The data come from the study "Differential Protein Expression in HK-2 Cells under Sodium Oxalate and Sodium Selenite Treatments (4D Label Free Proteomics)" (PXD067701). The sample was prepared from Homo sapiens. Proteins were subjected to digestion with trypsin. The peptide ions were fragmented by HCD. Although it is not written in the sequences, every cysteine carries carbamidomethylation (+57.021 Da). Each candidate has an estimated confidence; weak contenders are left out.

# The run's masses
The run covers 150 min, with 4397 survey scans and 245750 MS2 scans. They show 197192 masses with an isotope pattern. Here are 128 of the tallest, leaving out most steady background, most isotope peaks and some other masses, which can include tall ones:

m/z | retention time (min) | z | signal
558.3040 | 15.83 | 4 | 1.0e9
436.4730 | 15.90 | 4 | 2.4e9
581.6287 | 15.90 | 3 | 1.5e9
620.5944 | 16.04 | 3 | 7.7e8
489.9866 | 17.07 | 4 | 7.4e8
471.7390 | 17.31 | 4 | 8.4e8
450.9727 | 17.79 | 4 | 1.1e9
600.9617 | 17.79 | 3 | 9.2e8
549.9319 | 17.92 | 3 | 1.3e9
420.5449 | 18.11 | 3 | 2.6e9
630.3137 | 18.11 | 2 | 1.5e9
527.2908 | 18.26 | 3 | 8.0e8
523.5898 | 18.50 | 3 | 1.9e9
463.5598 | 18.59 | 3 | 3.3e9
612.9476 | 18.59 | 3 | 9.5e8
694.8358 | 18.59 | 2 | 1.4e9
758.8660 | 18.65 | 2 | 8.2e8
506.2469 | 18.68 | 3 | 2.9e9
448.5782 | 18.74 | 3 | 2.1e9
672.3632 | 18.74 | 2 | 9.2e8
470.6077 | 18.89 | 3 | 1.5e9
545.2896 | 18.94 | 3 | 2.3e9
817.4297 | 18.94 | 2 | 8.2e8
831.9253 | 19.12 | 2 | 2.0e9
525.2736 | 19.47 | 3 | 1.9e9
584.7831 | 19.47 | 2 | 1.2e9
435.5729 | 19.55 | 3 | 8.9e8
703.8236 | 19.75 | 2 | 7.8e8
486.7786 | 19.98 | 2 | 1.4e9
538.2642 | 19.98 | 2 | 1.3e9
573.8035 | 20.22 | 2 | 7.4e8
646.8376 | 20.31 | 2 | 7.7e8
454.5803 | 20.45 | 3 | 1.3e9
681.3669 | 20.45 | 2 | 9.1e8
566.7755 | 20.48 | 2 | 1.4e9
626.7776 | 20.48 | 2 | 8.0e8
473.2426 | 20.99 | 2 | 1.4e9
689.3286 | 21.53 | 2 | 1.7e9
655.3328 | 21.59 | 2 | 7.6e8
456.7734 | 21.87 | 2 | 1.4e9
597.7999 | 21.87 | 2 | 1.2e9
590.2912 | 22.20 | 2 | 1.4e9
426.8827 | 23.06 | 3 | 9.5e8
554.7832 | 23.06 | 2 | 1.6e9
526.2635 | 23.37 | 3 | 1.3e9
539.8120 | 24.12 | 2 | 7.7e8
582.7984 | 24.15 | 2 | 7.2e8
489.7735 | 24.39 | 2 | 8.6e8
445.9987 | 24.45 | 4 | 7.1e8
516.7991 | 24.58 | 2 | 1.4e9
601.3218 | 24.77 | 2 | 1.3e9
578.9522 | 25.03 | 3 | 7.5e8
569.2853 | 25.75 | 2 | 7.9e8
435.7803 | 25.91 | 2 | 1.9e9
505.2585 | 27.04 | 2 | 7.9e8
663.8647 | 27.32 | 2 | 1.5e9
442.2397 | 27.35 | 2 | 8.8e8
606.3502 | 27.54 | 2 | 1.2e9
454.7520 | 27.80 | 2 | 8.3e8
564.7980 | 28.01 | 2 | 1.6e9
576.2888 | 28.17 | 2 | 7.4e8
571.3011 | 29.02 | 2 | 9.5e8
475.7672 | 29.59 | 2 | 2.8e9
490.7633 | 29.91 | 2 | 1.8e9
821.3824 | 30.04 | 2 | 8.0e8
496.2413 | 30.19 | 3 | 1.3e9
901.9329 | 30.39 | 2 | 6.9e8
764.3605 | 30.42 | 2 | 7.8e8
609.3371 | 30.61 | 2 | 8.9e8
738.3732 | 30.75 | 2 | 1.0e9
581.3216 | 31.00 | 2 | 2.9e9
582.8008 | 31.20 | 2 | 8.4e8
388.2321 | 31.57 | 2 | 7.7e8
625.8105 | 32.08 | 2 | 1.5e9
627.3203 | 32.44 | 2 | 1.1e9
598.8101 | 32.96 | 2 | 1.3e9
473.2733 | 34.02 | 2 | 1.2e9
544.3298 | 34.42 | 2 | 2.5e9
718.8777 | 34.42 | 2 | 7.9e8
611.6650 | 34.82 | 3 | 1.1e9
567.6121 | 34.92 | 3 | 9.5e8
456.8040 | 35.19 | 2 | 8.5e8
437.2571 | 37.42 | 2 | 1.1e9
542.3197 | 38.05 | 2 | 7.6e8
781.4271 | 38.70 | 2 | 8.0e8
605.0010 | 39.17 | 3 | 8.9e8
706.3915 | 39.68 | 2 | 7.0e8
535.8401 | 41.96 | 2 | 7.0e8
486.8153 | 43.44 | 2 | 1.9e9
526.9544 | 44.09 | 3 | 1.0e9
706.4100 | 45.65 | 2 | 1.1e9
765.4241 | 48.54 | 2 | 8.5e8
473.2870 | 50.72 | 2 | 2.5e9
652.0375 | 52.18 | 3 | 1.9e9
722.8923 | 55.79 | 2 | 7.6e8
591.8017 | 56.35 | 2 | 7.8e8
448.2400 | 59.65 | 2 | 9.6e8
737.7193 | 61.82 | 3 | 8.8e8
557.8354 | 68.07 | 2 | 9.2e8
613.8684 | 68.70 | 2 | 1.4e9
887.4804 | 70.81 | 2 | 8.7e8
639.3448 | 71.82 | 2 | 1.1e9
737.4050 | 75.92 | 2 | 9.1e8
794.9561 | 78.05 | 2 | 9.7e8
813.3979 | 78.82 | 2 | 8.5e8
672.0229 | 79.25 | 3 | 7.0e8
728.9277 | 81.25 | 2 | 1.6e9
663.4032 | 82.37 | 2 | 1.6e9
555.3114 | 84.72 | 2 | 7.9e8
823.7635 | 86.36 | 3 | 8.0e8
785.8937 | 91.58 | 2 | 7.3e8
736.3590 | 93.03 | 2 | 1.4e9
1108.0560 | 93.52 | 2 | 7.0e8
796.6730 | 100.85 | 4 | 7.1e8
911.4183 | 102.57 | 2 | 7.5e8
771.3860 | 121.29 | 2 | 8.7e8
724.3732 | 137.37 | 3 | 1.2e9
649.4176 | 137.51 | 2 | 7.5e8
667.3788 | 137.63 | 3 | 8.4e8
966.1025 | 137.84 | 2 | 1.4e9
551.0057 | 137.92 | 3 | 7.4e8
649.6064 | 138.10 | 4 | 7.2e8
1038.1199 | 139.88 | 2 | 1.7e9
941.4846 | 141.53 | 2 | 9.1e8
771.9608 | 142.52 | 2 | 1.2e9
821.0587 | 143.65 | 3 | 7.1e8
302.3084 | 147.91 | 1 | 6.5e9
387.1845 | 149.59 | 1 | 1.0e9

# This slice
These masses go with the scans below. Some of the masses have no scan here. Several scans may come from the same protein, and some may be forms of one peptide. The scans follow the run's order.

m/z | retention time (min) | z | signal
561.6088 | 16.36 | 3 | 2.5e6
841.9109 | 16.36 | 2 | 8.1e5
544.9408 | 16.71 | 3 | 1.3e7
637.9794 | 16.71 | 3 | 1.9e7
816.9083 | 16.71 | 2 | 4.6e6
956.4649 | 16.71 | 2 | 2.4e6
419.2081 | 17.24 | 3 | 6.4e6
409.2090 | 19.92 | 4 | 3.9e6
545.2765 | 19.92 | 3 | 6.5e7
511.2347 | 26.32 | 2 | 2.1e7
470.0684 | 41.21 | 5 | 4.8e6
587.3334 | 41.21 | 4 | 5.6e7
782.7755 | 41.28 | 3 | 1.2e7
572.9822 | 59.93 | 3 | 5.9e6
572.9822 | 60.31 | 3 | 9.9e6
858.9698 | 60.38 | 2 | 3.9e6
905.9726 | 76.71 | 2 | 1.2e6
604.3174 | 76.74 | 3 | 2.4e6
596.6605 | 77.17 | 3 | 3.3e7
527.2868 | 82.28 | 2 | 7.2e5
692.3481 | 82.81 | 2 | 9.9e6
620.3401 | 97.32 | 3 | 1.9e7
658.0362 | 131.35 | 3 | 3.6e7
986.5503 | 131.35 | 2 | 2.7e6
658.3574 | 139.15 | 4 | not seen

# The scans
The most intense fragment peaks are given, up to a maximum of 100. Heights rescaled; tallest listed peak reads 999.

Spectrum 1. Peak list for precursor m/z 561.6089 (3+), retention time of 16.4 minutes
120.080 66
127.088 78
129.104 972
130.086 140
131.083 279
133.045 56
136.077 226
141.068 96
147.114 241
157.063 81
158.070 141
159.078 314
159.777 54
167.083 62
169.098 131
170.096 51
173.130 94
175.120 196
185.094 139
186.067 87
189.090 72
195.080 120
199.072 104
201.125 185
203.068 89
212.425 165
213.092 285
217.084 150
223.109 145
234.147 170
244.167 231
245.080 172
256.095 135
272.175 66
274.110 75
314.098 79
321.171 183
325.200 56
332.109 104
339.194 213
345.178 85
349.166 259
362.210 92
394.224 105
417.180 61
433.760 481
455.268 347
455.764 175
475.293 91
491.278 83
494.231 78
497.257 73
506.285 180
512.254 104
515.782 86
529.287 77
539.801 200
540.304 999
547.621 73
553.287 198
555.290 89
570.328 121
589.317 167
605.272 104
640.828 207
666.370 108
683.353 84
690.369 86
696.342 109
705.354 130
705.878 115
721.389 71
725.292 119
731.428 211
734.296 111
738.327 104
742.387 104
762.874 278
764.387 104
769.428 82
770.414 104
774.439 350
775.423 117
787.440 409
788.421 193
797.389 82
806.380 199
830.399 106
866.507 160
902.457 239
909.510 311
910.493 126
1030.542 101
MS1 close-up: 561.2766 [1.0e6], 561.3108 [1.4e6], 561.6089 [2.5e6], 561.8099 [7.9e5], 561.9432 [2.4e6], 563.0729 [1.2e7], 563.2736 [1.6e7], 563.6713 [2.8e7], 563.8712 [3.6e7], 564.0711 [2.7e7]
Candidate: ASDESYKDPTNIQSK
Match confidence: 99%
Protein: Spectrin alpha chain, non-erythrocytic 1 (SPTAN1, Q13813)
Fragment annotation: y_1+ = 147.114; y_2+ = 234.147; y_3+ = 362.210; y_4+ = 475.293; y_6+ = 690.369; y_7+ = 787.440; y_7++ = 394.224; y_8+ = 902.457; y_9+ = 1030.542; y_9++ = 515.782; y_11++ = 640.828; y_12++ = 705.354; y_13++ = 762.874; y_14++ = 806.380; b_2+ = 159.078; b_3+ = 274.110; y_1-H2O+ = 129.104; y_1-NH3+ = 130.086; y_3-NH3+ = 345.178; y_7-H2O+ = 769.428; y_7-NH3+ = 770.414; y_12-H2O++ = 696.342; y_14-H2O++ = 797.389; b_2-H2O+ = 141.068; b_3-H2O+ = 256.095; a_2+ = 131.083; internal-SDE-H2O = 314.098; internal-SDE = 332.109; internal-SYKD = 494.231; immonium Y = 136.077

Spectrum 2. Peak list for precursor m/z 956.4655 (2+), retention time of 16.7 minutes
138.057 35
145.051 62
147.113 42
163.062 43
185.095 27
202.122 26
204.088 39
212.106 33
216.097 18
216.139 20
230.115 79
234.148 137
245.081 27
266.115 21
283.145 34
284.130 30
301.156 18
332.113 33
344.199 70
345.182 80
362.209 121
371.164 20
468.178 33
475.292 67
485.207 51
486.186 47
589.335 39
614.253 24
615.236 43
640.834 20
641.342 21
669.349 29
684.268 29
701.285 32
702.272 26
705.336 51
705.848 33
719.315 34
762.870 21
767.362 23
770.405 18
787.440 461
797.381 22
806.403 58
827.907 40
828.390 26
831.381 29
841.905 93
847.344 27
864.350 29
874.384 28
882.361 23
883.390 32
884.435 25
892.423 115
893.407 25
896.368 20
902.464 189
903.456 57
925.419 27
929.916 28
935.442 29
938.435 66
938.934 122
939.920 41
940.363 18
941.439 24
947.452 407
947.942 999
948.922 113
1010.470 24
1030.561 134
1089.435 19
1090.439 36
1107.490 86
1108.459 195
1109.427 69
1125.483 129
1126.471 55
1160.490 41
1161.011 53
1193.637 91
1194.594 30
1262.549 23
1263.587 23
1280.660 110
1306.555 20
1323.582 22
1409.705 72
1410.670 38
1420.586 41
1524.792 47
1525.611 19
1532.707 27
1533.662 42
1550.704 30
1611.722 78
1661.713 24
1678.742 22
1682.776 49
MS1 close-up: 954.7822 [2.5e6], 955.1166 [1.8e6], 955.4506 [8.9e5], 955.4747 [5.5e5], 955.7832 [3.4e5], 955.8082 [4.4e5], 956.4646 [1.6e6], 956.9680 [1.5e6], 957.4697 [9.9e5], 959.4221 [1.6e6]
Relative to scan 1, the neutral mass is about 229.11 Da heavier. Recurring here: that scan's y_2+, y_3+, y_4+, y_7+, y_8+, y_9+, y_11++ and y_13++.
Candidate: QTASDESYKDPTNIQSK
Match confidence: 99%
Protein: Spectrin alpha chain, non-erythrocytic 1 (SPTAN1, Q13813)
Fragment annotation: y_1+ = 147.113; y_2+ = 234.148; y_3+ = 362.209; y_4+ = 475.292; y_5+ = 589.335; y_7+ = 787.440; y_8+ = 902.464; y_9+ = 1030.561; y_10+ = 1193.637; y_11+ = 1280.660; y_11++ = 640.834; y_12+ = 1409.705; y_13++ = 762.870; y_15+ = 1682.776; y_15++ = 841.905; y_16++ = 892.423; b_2+ = 230.115; b_3+ = 301.156; b_8+ = 882.361; b_9+ = 1010.470; b_10+ = 1125.483; b_12+ = 1323.582; b_13++ = 719.315; b_14+ = 1550.704; b_15+ = 1678.742; b_16++ = 883.390; y_2-H2O+ = 216.139; y_3-H2O+ = 344.199; y_3-NH3+ = 345.182; y_7-NH3+ = 770.405; y_14-H2O++ = 797.381; b_2-H2O+ = 212.106; b_3-H2O+ = 283.145; b_3-NH3+ = 284.130; b_4-NH3+ = 371.164; b_5-H2O+ = 485.207; b_5-NH3+ = 486.186; b_6-H2O+ = 614.253; b_6-NH3+ = 615.236; b_7-H2O+ = 701.285; b_7-NH3+ = 702.272; b_8-H2O+ = 864.350; b_10-H2O+ = 1107.490; b_10-NH3+ = 1108.459; b_12-NH3+ = 1306.555; b_13-NH3+ = 1420.586; b_14-H2O+ = 1532.707; b_14-NH3+ = 1533.662; b_15-NH3+ = 1661.713; b_15-NH3++ = 831.381; b_16-H2O++ = 874.384; a_2+ = 202.122; precursor-H2O++ = 947.452; precursor-NH3++ = 947.942; internal-DE = 245.081; internal-SDE = 332.113

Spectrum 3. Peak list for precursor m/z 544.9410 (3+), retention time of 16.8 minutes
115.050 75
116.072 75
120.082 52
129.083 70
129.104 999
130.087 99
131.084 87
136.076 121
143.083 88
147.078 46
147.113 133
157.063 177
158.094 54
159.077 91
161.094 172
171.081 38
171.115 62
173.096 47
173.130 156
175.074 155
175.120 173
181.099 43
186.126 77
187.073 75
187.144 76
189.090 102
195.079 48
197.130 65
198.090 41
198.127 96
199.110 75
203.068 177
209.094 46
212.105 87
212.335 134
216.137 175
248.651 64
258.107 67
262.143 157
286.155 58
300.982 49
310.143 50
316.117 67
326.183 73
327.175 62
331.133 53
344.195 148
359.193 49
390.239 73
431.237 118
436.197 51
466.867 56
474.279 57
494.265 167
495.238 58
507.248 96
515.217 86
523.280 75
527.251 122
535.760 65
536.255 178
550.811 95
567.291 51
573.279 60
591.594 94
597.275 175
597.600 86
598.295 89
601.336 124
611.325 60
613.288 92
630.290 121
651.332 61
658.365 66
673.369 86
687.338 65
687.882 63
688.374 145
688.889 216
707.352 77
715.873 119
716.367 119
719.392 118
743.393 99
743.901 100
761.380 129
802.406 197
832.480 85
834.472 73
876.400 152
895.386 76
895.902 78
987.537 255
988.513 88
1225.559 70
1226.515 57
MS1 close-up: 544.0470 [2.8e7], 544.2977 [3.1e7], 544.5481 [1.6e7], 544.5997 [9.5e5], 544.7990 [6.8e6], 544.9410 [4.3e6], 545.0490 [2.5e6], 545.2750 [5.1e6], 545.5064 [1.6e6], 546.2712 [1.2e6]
Candidate: SDDNTIGKEEIQQR
Match confidence: 99%
Protein: Spectrin alpha chain, non-erythrocytic 1 (SPTAN1, Q13813)
Fragment annotation: y_1+ = 175.120; y_3+ = 431.237; y_5+ = 673.369; y_6+ = 802.406; y_8+ = 987.537; y_8++ = 494.265; y_9++ = 550.811; y_10++ = 601.336; y_11++ = 658.365; y_12++ = 715.873; b_2+ = 203.068; y_1-NH3+ = 158.094; y_2-NH3+ = 286.155; y_12-NH3++ = 707.352; a_2+ = 175.074

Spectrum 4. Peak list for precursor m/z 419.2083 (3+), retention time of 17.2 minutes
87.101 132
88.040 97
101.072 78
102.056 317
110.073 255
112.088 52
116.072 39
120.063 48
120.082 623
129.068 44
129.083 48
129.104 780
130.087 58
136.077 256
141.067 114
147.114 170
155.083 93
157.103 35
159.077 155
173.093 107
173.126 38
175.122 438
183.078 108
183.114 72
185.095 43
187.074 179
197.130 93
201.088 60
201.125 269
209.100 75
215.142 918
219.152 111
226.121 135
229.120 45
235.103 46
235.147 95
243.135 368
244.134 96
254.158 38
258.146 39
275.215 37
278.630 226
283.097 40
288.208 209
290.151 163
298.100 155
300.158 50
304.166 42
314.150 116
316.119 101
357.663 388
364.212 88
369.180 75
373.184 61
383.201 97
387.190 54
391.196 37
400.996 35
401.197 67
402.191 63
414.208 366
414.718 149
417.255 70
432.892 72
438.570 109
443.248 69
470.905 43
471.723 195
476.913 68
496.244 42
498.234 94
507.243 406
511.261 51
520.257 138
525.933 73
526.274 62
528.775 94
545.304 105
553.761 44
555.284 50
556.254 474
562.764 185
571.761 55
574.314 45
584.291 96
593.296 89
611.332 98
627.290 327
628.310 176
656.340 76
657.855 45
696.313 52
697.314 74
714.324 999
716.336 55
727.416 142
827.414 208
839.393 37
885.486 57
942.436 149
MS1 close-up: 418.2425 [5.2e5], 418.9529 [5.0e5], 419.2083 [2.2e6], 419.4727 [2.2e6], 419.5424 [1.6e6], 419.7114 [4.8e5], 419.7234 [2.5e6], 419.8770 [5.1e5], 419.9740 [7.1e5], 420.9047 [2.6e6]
Candidate: LEADISAHEDR
Match confidence: 99%
Protein: Spectrin alpha chain, non-erythrocytic 1 (SPTAN1, Q13813)
Fragment annotation: y_1+ = 175.122; y_2+ = 290.151; y_4+ = 556.254; y_4++ = 278.630; y_5+ = 627.290; y_5++ = 314.150; y_6+ = 714.324; y_6++ = 357.663; y_7+ = 827.414; y_7++ = 414.208; y_8+ = 942.436; y_8++ = 471.723; y_9++ = 507.243; y_10++ = 571.761; b_2+ = 243.135; y_6-H2O+ = 696.313; y_9-H2O++ = 498.234; y_10-H2O++ = 562.764; a_2+ = 215.142; precursor++ = 628.310; internal-SA-H2O = 141.067; internal-SA = 159.077; internal-EA-CO = 173.093; internal-EA-H2O = 183.078; internal-IS-H2O = 183.114; internal-AD = 187.074; internal-EA = 201.088; internal-IS = 201.125; internal-DI = 229.120; internal-ADI = 300.158; internal-EAD = 316.119; internal-ADIS = 387.190; immonium D = 88.040; immonium E = 102.056; immonium H = 110.073; immonium R-NH3 = 112.088

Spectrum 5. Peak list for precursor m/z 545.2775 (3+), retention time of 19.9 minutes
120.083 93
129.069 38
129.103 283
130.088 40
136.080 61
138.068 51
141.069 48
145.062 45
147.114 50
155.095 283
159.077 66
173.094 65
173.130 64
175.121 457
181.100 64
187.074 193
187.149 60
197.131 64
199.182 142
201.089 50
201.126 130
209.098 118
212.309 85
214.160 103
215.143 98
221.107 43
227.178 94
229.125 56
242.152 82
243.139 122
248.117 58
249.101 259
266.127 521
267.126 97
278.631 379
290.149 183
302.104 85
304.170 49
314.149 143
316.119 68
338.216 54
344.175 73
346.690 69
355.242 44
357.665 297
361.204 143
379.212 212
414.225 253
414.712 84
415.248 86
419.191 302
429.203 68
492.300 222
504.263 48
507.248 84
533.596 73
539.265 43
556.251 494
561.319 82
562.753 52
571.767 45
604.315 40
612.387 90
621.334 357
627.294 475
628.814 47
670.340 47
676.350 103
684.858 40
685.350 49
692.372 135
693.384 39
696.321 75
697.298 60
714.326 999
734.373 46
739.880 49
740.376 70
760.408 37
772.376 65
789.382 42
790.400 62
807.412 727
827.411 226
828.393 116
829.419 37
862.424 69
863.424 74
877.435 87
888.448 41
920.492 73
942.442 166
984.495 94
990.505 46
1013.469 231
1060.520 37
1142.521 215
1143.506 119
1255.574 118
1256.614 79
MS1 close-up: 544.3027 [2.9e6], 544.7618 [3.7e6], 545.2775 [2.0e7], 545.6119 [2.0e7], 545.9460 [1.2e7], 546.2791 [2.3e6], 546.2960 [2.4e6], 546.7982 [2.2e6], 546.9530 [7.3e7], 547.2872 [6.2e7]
Relative to scan 4, this peptide measures about 378.21 Da heavier. Recurring here: scan 4's y_5+, y_5++, y_6+, y_6++, y_7+, y_8+, y_9++ and y_10++. Moved by the same mass: that scan's b_2+ to 621.334 (b_5+ here).
Candidate: HQLLEADISAHEDR
Match confidence: 99%
Protein: Spectrin alpha chain, non-erythrocytic 1 (SPTAN1, Q13813)
Fragment annotation: y_1+ = 175.121; y_2+ = 290.149; y_3+ = 419.191; y_4+ = 556.251; y_4++ = 278.631; y_5+ = 627.294; y_5++ = 314.149; y_6+ = 714.326; y_6++ = 357.665; y_7+ = 827.411; y_8+ = 942.442; y_9+ = 1013.469; y_9++ = 507.248; y_10+ = 1142.521; y_10++ = 571.767; y_11+ = 1255.574; y_12++ = 684.858; b_2+ = 266.127; b_3+ = 379.212; b_4+ = 492.300; b_5+ = 621.334; b_6+ = 692.372; b_6++ = 346.690; b_7+ = 807.412; b_8+ = 920.492; b_9++ = 504.263; y_3-H2O++ = 201.089; y_6-H2O+ = 696.321; y_6-NH3+ = 697.298; y_10-H2O++ = 562.753; y_13-H2O++ = 739.880; y_13-NH3++ = 740.376; b_2-H2O+ = 248.117; b_2-NH3+ = 249.101; b_3-H2O+ = 361.204; b_3-H2O++ = 181.100; b_5-NH3+ = 604.315; b_7-H2O+ = 789.382; b_9-NH3+ = 990.505; precursor-H2O+++ = 539.265; internal-SA = 159.077; internal-IS-CO = 173.130; internal-AD = 187.074; internal-LL-CO = 199.182; internal-IS = 201.126; internal-LL = 227.178; internal-QL = 242.152; internal-EAD = 316.119; internal-LEAD = 429.203

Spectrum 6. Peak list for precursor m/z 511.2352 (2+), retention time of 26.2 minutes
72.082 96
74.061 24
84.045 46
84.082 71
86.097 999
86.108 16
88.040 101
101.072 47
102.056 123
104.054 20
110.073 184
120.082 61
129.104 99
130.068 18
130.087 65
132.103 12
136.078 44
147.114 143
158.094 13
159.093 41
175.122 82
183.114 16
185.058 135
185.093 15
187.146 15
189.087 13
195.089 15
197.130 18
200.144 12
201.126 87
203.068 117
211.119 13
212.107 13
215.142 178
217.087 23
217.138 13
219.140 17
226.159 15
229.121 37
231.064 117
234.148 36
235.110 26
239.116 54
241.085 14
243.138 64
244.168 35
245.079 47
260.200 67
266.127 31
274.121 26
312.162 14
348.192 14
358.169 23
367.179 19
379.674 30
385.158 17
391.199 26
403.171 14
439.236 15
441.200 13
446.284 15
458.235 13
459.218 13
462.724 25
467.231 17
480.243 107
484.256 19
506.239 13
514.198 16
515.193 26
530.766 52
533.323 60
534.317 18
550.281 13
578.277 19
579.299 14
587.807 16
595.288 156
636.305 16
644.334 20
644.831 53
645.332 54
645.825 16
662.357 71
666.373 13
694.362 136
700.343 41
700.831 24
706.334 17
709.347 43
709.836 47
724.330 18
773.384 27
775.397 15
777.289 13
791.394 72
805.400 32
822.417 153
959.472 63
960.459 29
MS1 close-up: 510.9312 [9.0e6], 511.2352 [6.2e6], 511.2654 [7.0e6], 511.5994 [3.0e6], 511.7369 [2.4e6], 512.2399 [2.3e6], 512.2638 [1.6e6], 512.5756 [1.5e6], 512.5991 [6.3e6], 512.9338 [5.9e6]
Candidate: DDEESWIK
Match confidence: 75%
Alternative assignments: none of these (confidence 25%)
Protein: Spectrin alpha chain, non-erythrocytic 1 (SPTAN1, Q13813), if the peptide is right
Fragment annotation: y_1+ = 147.114; y_2+ = 260.200; y_3+ = 446.284; y_5+ = 662.357; b_2+ = 231.064; y_1-H2O+ = 129.104; y_1-NH3+ = 130.087; y_5-NH3+ = 645.332; y_6-H2O+ = 773.384; a_1+ = 88.040; a_2+ = 203.068; immonium E-H2O = 84.045; immonium K-NH3 = 84.082; immonium L/I = 86.097; immonium E = 102.056; immonium W = 159.093

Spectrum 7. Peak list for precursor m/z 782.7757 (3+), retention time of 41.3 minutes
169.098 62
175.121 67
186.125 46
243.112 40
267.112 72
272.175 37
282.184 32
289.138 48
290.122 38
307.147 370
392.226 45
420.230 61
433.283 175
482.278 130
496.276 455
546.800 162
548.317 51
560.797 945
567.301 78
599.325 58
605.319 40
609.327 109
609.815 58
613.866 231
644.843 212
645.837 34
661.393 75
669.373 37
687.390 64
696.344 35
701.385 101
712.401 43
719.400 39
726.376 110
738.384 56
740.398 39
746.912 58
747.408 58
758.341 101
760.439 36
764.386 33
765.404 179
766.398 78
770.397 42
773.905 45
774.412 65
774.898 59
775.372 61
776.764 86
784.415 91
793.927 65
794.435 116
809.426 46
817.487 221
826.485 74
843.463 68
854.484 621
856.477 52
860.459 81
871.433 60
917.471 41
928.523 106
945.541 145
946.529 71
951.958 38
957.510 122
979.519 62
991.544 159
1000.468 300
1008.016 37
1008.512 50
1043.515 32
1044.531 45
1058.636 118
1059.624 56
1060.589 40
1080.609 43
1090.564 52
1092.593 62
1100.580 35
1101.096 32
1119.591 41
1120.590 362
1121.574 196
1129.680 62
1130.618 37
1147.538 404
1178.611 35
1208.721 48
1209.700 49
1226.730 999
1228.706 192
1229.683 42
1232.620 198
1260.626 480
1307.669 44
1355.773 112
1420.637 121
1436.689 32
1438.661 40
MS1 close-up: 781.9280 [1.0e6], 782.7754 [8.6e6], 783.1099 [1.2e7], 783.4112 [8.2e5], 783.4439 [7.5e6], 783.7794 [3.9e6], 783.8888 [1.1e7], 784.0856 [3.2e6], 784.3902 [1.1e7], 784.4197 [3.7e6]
Candidate: RLEAELAAHEPAIQGVLDTGKK
Match confidence: 99%
Protein: Spectrin alpha chain, non-erythrocytic 1 (SPTAN1, Q13813)
Fragment annotation: y_4+ = 433.283; y_5+ = 548.317; y_6+ = 661.393; y_8+ = 817.487; y_9+ = 945.541; y_10+ = 1058.636; y_11+ = 1129.680; y_12+ = 1226.730; y_12++ = 613.866; y_13+ = 1355.773; y_14++ = 746.912; b_5+ = 599.325; b_6+ = 712.401; b_7++ = 392.226; b_8+ = 854.484; b_9+ = 991.544; b_9++ = 496.276; b_10+ = 1120.590; b_10++ = 560.797; b_11++ = 609.327; b_12++ = 644.843; b_13++ = 701.385; b_14++ = 765.404; b_15++ = 793.927; b_16++ = 843.463; b_18++ = 957.510; y_9-NH3+ = 928.523; y_12-H2O+ = 1208.721; y_12-NH3+ = 1209.700; y_13-H2O++ = 669.373; a_8+ = 826.485; a_10+ = 1092.593; precursor-H2O+++ = 776.764; internal-PA = 169.098; internal-GK = 186.125; internal-HE = 267.112; internal-PAI = 282.184; y_14++ isotope = 747.408; b_15++ isotope = 794.435

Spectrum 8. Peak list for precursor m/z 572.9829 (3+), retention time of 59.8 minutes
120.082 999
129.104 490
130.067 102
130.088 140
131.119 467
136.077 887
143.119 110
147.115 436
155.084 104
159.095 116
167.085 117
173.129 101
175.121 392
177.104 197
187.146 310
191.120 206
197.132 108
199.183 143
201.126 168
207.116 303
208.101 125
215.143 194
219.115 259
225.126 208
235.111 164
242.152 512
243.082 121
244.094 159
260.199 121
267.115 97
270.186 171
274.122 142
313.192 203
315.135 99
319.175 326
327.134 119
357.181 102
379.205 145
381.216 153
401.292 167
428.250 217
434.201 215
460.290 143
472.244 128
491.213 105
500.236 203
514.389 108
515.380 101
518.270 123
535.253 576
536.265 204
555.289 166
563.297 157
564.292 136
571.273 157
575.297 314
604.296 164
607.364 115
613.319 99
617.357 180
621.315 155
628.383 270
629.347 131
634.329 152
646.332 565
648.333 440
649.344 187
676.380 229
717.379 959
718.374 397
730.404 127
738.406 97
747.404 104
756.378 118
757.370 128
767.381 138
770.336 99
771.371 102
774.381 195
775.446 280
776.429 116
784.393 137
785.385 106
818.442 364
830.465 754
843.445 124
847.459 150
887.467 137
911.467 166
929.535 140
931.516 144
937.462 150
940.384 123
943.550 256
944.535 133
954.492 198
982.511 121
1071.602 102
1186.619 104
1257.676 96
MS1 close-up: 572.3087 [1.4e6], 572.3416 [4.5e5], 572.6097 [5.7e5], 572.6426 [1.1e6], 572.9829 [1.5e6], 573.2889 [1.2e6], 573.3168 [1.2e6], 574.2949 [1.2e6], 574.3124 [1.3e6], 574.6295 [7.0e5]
Candidate: LQAFADQLIAAGHYAK
Match confidence: 99%
Protein: Spectrin alpha chain, non-erythrocytic 1 (SPTAN1, Q13813)
Fragment annotation: y_1+ = 147.115; y_3+ = 381.216; y_4+ = 518.270; y_5+ = 575.297; y_7+ = 717.379; y_8+ = 830.465; y_9+ = 943.550; y_11+ = 1186.619; y_12+ = 1257.676; y_12++ = 629.347; y_14++ = 738.406; b_2+ = 242.152; b_3+ = 313.192; b_6+ = 646.332; b_7+ = 774.381; b_8+ = 887.467; b_10+ = 1071.602; y_1-H2O+ = 129.104; y_1-NH3+ = 130.088; y_2-NH3+ = 201.126; b_2-NH3+ = 225.126; b_7-H2O+ = 756.378; b_7-NH3+ = 757.370; internal-ADQ = 315.135; internal-DQL = 357.181; immonium F = 120.082; immonium Y = 136.077

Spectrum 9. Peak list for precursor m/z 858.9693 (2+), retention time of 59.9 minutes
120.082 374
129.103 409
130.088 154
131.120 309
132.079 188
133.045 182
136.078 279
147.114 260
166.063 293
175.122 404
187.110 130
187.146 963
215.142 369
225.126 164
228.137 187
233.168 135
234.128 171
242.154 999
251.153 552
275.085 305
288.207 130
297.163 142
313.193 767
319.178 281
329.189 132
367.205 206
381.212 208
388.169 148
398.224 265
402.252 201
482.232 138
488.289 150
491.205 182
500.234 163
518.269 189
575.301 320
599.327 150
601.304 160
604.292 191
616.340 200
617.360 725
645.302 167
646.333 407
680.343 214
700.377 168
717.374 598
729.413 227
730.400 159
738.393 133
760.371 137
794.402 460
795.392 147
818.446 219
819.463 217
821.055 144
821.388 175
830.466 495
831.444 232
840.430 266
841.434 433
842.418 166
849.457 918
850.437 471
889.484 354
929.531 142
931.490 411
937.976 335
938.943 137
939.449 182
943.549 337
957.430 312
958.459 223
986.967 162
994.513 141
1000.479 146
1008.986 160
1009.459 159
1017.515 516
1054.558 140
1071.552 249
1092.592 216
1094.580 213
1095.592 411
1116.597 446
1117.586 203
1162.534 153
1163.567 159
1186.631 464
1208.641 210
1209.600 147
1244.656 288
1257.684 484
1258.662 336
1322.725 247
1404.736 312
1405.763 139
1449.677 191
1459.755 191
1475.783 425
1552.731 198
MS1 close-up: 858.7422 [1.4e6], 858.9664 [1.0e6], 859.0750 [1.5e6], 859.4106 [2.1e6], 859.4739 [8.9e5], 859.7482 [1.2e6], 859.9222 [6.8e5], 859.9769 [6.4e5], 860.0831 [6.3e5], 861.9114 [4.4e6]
The same neutral mass as scan 8, at another charge and at about the same time. Shared peaks include that scan's y_4+, y_5+, y_7+, y_8+, y_9+, y_11+, y_12+ and y_14++.
Candidate: LQAFADQLIAAGHYAK
Match confidence: 99%
Protein: Spectrin alpha chain, non-erythrocytic 1 (SPTAN1, Q13813)
Fragment annotation: y_1+ = 147.114; y_3+ = 381.212; y_4+ = 518.269; y_5+ = 575.301; y_6+ = 646.333; y_7+ = 717.374; y_8+ = 830.466; y_9+ = 943.549; y_11+ = 1186.631; y_12+ = 1257.684; y_13+ = 1404.736; y_14+ = 1475.783; y_14++ = 738.393; b_2+ = 242.154; b_3+ = 313.193; y_1-H2O+ = 129.103; y_1-NH3+ = 130.088; b_2-NH3+ = 225.126; b_10-NH3+ = 1054.558; precursor-NH3++ = 850.437; immonium F = 120.082; immonium Y = 136.078

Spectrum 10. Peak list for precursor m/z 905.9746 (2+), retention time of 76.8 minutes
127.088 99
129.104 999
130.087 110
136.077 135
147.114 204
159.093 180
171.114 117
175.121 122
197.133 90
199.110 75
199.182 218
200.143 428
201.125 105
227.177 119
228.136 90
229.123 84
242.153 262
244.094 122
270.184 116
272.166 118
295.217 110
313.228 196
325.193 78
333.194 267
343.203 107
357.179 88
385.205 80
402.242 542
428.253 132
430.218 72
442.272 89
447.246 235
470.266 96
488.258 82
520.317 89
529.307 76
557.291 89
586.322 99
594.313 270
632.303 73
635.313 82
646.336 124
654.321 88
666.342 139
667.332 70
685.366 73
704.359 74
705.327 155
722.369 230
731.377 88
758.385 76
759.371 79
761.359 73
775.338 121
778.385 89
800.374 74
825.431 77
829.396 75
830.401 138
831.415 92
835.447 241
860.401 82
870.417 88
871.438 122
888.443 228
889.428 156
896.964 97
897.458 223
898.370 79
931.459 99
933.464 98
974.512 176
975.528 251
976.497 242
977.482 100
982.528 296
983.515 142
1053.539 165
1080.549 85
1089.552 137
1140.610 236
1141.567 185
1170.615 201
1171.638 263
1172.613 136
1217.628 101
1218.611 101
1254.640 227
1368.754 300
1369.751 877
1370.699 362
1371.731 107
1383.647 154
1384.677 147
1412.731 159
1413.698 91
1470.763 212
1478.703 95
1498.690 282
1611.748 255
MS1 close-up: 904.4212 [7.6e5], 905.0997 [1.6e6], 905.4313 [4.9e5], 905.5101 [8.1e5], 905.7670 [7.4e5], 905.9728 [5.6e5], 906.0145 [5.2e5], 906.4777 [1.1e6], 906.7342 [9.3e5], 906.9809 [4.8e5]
Candidate: AKLDENSAFLQFNWK
Match confidence: 99%
Protein: Spectrin alpha chain, non-erythrocytic 1 (SPTAN1, Q13813)
Fragment annotation: y_1+ = 147.114; y_2+ = 333.194; y_3+ = 447.246; y_4+ = 594.313; y_5+ = 722.369; y_6+ = 835.447; y_7+ = 982.528; y_8+ = 1053.539; y_9+ = 1140.610; y_10+ = 1254.640; y_11+ = 1383.647; y_12+ = 1498.690; b_2+ = 200.143; b_3+ = 313.228; b_4+ = 428.253; b_5+ = 557.291; b_7+ = 758.385; b_8+ = 829.396; b_9+ = 976.497; b_10+ = 1089.552; b_11+ = 1217.628; b_13+ = 1478.703; y_1-H2O+ = 129.104; y_1-NH3+ = 130.087; y_3-NH3+ = 430.218; y_5-NH3+ = 705.327; b_3-H2O+ = 295.217; b_6-NH3+ = 654.321; precursor-H2O++ = 896.964; precursor-NH3++ = 897.458; immonium W = 159.093

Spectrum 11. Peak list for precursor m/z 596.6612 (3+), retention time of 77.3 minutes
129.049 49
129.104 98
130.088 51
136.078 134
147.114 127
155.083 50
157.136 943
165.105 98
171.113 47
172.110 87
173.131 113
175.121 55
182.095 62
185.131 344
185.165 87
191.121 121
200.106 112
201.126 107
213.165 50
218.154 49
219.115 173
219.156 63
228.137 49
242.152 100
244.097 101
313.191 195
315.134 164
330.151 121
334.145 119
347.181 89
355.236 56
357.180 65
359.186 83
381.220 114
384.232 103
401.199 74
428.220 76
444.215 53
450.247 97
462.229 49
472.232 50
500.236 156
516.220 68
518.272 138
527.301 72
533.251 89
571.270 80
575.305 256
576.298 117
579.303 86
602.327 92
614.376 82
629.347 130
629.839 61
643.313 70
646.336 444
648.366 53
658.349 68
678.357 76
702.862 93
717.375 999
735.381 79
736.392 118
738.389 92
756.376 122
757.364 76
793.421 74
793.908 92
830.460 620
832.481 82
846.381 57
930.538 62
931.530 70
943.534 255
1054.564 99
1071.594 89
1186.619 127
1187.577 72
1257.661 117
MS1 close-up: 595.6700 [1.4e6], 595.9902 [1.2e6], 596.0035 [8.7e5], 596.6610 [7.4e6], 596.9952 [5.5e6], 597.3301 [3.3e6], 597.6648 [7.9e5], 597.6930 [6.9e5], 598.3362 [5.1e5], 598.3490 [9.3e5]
Against scan 8, the neutral mass is about 71.03 Da heavier. Recurring here: scan 8's y_5+, y_7+, y_8+, y_9+, y_11+, y_12+, y_12++ and y_14++. Moved by the same mass: scan 8's b_2+ to 313.191 (b_3+ here), b_3+ to 384.232 (b_4+ here).
Candidate: ALQAFADQLIAAGHYAK
Match confidence: 99%
Protein: Spectrin alpha chain, non-erythrocytic 1 (SPTAN1, Q13813)
Fragment annotation: y_1+ = 147.114; y_2+ = 218.154; y_3+ = 381.220; y_4+ = 518.272; y_5+ = 575.305; y_6+ = 646.336; y_7+ = 717.375; y_7++ = 359.186; y_8+ = 830.460; y_9+ = 943.534; y_11+ = 1186.619; y_12+ = 1257.661; y_12++ = 629.347; y_13++ = 702.862; y_14++ = 738.389; b_2+ = 185.131; b_3+ = 313.191; b_4+ = 384.232; b_6+ = 602.327; b_10+ = 1071.594; y_1-H2O+ = 129.104; y_1-NH3+ = 130.088; y_2-NH3+ = 201.126; y_15-H2O++ = 793.421; y_15-NH3++ = 793.908; b_10-NH3+ = 1054.564; a_2+ = 157.136; internal-QA-CO = 172.110; internal-AF-CO = 191.121; internal-QA = 200.106; internal-AF = 219.115; internal-LQ = 242.152; internal-DQ = 244.097; internal-ADQ = 315.134; internal-FAD = 334.145; internal-QLI = 355.236; internal-DQL = 357.180; internal-ADQL = 428.220; immonium Y = 136.078

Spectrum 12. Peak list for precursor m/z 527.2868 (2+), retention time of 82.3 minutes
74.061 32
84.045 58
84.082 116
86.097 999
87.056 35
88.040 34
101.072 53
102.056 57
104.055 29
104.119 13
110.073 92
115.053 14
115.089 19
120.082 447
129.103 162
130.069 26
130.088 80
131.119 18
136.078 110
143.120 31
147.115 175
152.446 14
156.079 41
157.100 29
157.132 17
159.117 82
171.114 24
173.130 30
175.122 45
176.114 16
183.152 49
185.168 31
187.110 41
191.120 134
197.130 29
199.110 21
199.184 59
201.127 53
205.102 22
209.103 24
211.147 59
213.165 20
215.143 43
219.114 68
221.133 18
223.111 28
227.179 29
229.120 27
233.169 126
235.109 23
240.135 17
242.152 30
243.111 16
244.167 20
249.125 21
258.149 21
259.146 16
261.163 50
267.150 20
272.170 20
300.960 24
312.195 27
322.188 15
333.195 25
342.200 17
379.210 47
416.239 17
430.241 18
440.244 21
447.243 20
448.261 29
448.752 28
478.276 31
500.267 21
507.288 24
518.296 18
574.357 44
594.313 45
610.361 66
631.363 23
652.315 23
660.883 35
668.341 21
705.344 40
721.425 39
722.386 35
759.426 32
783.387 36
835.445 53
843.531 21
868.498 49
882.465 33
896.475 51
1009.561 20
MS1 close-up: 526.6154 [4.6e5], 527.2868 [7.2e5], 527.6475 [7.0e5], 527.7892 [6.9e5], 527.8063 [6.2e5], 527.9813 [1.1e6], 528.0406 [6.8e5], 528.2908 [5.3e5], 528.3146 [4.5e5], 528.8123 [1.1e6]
Against scan 10, the neutral mass is about 757.38 Da lighter. The peaks in common include that scan's y_1+, y_2+, y_3+, y_4+ and y_6+.
Candidate: AFLQFNWK
Match confidence: 60%
Alternative assignments: none of these (confidence 40%)
Protein: Spectrin alpha chain, non-erythrocytic 1 (SPTAN1, Q13813), if the peptide is right
Fragment annotation: y_1+ = 147.115; y_2+ = 333.195; y_3+ = 447.243; y_4+ = 594.313; y_6+ = 835.445; b_2+ = 219.114; y_1-H2O+ = 129.103; y_1-NH3+ = 130.088; y_5-NH3+ = 705.344; a_2+ = 191.120; internal-FL-CO = 233.169; internal-LQ = 242.152; internal-FL = 261.163; immonium Q-NH3 = 84.045; immonium K-NH3 = 84.082; immonium L/I = 86.097; immonium N = 87.056; immonium Q = 101.072; immonium F = 120.082

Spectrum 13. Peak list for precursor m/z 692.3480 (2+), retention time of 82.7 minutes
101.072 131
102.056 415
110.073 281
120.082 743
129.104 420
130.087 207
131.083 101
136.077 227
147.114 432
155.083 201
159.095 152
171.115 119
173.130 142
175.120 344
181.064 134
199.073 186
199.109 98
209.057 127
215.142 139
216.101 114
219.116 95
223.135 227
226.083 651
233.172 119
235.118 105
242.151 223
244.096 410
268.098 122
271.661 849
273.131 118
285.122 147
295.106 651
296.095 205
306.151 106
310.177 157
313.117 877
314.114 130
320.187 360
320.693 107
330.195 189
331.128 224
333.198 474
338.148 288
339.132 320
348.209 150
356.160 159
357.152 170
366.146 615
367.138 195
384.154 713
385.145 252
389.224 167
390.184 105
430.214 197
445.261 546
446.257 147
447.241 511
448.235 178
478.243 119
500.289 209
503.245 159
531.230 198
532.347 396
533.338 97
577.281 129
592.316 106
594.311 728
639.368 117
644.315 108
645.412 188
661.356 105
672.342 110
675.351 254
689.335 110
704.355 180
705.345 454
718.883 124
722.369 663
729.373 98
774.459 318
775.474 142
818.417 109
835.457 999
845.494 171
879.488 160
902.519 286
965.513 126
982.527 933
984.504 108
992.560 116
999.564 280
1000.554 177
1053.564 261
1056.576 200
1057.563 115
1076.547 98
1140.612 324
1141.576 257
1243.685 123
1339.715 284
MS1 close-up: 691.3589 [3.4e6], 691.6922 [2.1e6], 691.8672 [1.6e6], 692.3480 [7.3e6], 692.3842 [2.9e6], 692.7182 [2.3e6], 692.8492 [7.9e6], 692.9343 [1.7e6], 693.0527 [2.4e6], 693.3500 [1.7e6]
Relative to scan 10, this peptide measures about 427.25 Da lighter. The peaks in common include that scan's y_1+, y_2+, y_3+, y_4+, y_5+, y_6+ and y_7+. Shifted by that mass: scan 10's b_7+ to 331.128 (b_3+ here).
Candidate: ENSAFLQFNWK
Match confidence: 99%
Protein: Spectrin alpha chain, non-erythrocytic 1 (SPTAN1, Q13813)
Fragment annotation: y_1+ = 147.114; y_2+ = 333.198; y_3+ = 447.241; y_4+ = 594.311; y_5+ = 722.369; y_6+ = 835.457; y_7+ = 982.527; y_8+ = 1053.564; b_2+ = 244.096; b_3+ = 331.128; y_1-H2O+ = 129.104; y_1-NH3+ = 130.087; y_3-NH3+ = 430.214; y_4-NH3+ = 577.281; y_5-NH3+ = 705.345; b_2-H2O+ = 226.083; b_3-H2O+ = 313.117; b_4-H2O+ = 384.154; b_4-NH3+ = 385.145; b_5-H2O+ = 531.230; b_6-H2O+ = 644.315; a_1+ = 102.056; a_2+ = 216.101; internal-AF = 219.116; internal-LQ = 242.151; internal-SAF = 306.151; internal-FLQ = 389.224; internal-QFN = 390.184; immonium Q = 101.072; immonium F = 120.082; immonium W = 159.095

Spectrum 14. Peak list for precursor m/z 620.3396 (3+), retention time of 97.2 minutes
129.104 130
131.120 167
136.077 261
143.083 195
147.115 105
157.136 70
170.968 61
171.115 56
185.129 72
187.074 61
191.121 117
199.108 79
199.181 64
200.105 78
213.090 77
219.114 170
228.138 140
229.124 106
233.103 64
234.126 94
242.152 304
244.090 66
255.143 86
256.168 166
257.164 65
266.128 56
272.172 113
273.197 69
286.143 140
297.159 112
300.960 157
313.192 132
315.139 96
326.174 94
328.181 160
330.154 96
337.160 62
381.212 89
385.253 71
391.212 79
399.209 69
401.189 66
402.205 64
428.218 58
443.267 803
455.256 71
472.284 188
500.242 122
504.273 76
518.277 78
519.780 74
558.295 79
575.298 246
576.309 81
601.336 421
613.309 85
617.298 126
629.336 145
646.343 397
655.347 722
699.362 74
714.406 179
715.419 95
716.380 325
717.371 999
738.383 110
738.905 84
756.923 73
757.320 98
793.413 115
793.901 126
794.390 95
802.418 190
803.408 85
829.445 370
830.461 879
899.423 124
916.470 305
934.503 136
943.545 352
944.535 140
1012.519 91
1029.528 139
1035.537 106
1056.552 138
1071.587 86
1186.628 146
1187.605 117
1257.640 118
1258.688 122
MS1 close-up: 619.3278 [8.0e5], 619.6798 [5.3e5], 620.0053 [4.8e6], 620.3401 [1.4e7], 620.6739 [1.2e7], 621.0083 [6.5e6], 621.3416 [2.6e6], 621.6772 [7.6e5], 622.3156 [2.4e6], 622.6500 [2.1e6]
Compared with scan 11, the neutral mass is about 71.04 Da heavier. The peaks in common include scan 11's y_6+, y_7+, y_8+, y_9+, y_11+, y_12+, y_12++ and y_14++. Moved by the same mass: scan 11's b_2+ to 256.168 (b_3+ here), b_4+ to 455.256 (b_5+ here).
Candidate: AALQAFADQLIAAGHYAK
Match confidence: 99%
Protein: Spectrin alpha chain, non-erythrocytic 1 (SPTAN1, Q13813)
Fragment annotation: y_1+ = 147.115; y_3+ = 381.212; y_4+ = 518.277; y_5+ = 575.298; y_6+ = 646.343; y_7+ = 717.371; y_8+ = 830.461; y_9+ = 943.545; y_10+ = 1071.587; y_11+ = 1186.628; y_12+ = 1257.640; y_12++ = 629.336; y_14++ = 738.383; y_15++ = 802.418; b_2+ = 143.083; b_3+ = 256.168; b_5+ = 455.256; b_9+ = 916.470; b_10+ = 1029.528; y_1-H2O+ = 129.104; y_15-H2O++ = 793.413; y_15-NH3++ = 793.901; b_7-H2O+ = 655.347; b_9-NH3+ = 899.423; b_10-NH3+ = 1012.519; internal-AL-CO = 157.136; internal-AL = 185.129; internal-AD = 187.074; internal-AF-CO = 191.121; internal-QA = 200.105; internal-AF = 219.114; internal-LQ = 242.152; internal-AGH = 266.128; internal-ADQL = 428.218; immonium Y = 136.077

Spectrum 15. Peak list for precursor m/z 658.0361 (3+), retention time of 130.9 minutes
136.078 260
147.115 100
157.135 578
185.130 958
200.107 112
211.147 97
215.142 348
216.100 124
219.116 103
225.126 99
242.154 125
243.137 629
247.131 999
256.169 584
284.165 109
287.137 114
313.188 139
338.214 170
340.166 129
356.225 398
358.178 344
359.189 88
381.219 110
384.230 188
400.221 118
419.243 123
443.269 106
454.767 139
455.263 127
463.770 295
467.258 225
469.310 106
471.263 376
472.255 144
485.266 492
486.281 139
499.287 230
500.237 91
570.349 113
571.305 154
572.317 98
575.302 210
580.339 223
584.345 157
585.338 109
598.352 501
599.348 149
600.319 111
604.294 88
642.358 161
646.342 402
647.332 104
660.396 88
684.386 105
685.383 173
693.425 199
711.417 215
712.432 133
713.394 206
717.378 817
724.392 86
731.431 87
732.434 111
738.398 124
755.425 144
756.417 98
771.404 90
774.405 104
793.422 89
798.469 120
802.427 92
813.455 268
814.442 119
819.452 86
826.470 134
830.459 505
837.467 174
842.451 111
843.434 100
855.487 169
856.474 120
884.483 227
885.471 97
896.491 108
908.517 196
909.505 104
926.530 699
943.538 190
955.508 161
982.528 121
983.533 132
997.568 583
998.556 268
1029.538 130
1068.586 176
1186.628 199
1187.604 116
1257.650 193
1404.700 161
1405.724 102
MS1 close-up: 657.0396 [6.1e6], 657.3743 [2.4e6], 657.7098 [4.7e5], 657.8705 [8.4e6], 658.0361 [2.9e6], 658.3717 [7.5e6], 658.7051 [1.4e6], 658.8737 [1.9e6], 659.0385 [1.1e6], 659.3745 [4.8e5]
Relative to scan 14, this peptide measures about 113.09 Da heavier. Recurring here: scan 14's y_6+, y_7+, y_8+, y_9+, y_11+, y_12+, y_14++ and y_15++. Moved by the same mass: scan 14's b_2+ to 256.169 (b_3+ here), b_9+ to 1029.538 (b_10+ here).
Candidate: IAALQAFADQLIAAGHYAK
Match confidence: 99%
Protein: Spectrin alpha chain, non-erythrocytic 1 (SPTAN1, Q13813)
Fragment annotation: y_1+ = 147.115; y_3+ = 381.219; y_5+ = 575.302; y_6+ = 646.342; y_7+ = 717.378; y_7++ = 359.189; y_8+ = 830.459; y_9+ = 943.538; y_11+ = 1186.628; y_12+ = 1257.650; y_14++ = 738.398; y_15++ = 802.427; b_2+ = 185.130; b_3+ = 256.169; b_10+ = 1029.538; y_9-NH3+ = 926.530; y_9-NH3++ = 463.770; y_15-H2O++ = 793.422; y_17-H2O++ = 885.471; a_2+ = 157.135; internal-AAG = 200.107; internal-ALQ = 313.188; internal-AALQ = 384.230; immonium Y = 136.078
Probably mixed in: ELIEIISGAAALD (2+), giving b_2+ = 243.137; y_2+ = 247.131; b_3+ = 356.225; b_4+ = 485.266; b_5+ = 598.352; b_7+ = 798.469; b_8+ = 855.487; b_10+ = 997.568

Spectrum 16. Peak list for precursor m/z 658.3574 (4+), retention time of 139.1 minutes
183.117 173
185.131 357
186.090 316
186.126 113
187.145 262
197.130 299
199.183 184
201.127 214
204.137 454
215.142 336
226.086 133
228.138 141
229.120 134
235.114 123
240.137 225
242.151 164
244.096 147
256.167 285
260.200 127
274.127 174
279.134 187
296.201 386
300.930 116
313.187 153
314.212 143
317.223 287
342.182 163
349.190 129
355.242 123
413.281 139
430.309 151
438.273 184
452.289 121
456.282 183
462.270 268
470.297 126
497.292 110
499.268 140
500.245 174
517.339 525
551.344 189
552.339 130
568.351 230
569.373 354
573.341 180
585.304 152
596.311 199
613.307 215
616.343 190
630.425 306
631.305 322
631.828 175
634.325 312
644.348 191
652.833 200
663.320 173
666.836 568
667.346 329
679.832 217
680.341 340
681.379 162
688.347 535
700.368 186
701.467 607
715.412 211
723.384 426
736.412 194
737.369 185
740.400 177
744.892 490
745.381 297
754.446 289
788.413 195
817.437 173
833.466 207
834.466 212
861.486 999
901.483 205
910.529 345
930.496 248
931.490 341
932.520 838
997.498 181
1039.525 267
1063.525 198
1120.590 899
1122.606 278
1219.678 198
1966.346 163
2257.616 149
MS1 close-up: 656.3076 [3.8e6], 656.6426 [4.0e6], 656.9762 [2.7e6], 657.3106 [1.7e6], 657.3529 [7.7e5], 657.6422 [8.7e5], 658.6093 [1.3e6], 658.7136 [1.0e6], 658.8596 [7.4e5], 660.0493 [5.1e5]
Relative to scan 15, this peptide measures about 658.31 Da heavier. Shared peaks include that scan's b_2+ and b_3+. Shifted by that mass, divided by the ion's charge: scan 15's y_3+ to 1039.525 (y_9+ here), y_7++ to 688.347 (y_13++ here).
Candidate: IAALQAFADQLIAAGHYAK[+43.0058]GDISSR
Match confidence: 60%
Alternative assignments: none of these (confidence 40%)
Protein: Spectrin alpha chain, non-erythrocytic 1 (SPTAN1, Q13813), if the peptide is right
Fragment annotation: y_3+ = 349.190; y_4+ = 462.270; y_6+ = 634.325; y_9+ = 1039.525; y_12++ = 652.833; y_13++ = 688.347; y_14++ = 744.892; b_2+ = 185.131; b_3+ = 256.167; b_6+ = 568.351; b_7+ = 715.412; b_9+ = 901.483; y_7-NH3+ = 788.413; y_13-NH3++ = 679.832

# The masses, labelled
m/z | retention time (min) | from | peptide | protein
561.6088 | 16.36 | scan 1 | ASDESYKDPTNIQSK | SPTAN1
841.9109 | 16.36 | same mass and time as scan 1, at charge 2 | ASDESYKDPTNIQSK | SPTAN1
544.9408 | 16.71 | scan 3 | SDDNTIGKEEIQQR | SPTAN1
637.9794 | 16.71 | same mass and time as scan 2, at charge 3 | QTASDESYKDPTNIQSK | SPTAN1
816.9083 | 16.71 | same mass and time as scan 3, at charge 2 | SDDNTIGKEEIQQR | SPTAN1
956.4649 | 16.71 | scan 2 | QTASDESYKDPTNIQSK | SPTAN1
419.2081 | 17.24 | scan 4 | LEADISAHEDR | SPTAN1
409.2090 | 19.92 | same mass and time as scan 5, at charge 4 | HQLLEADISAHEDR | SPTAN1
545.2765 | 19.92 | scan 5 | HQLLEADISAHEDR | SPTAN1
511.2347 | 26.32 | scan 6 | DDEESWIK (uncertain) | SPTAN1, if the peptide is right
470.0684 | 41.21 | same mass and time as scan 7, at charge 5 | RLEAELAAHEPAIQGVLDTGKK | SPTAN1
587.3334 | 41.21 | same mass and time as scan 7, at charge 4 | RLEAELAAHEPAIQGVLDTGKK | SPTAN1
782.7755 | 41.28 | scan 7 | RLEAELAAHEPAIQGVLDTGKK | SPTAN1
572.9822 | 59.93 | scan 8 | LQAFADQLIAAGHYAK | SPTAN1
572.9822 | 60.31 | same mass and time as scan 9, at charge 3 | LQAFADQLIAAGHYAK | SPTAN1
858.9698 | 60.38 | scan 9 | LQAFADQLIAAGHYAK | SPTAN1
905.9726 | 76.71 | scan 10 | AKLDENSAFLQFNWK | SPTAN1
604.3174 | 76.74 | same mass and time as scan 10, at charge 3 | AKLDENSAFLQFNWK | SPTAN1
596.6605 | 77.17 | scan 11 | ALQAFADQLIAAGHYAK | SPTAN1
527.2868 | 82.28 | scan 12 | AFLQFNWK (uncertain) | SPTAN1, if the peptide is right
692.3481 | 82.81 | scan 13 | ENSAFLQFNWK | SPTAN1
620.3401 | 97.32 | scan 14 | AALQAFADQLIAAGHYAK | SPTAN1
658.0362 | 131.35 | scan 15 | IAALQAFADQLIAAGHYAK | SPTAN1
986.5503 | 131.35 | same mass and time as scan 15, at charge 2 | IAALQAFADQLIAAGHYAK | SPTAN1
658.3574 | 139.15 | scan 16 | IAALQAFADQLIAAGHYAK[+43.0058]GDISSR (uncertain) | SPTAN1, if the peptide is right

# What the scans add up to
- Scans 1, 2, 3, 4, 5, 7, 8, 9, 10, 11, 13, 14 and 15: 12 peptides of Spectrin alpha chain, non-erythrocytic 1 (SPTAN1, Q13813). These scans cover residues 1501-1519, 1572-1588, 1700-1713, 1808-1829, 1831-1844 and 1970-1984 of its 2472 residues. Scans 6, 12 and 16 may belong here too.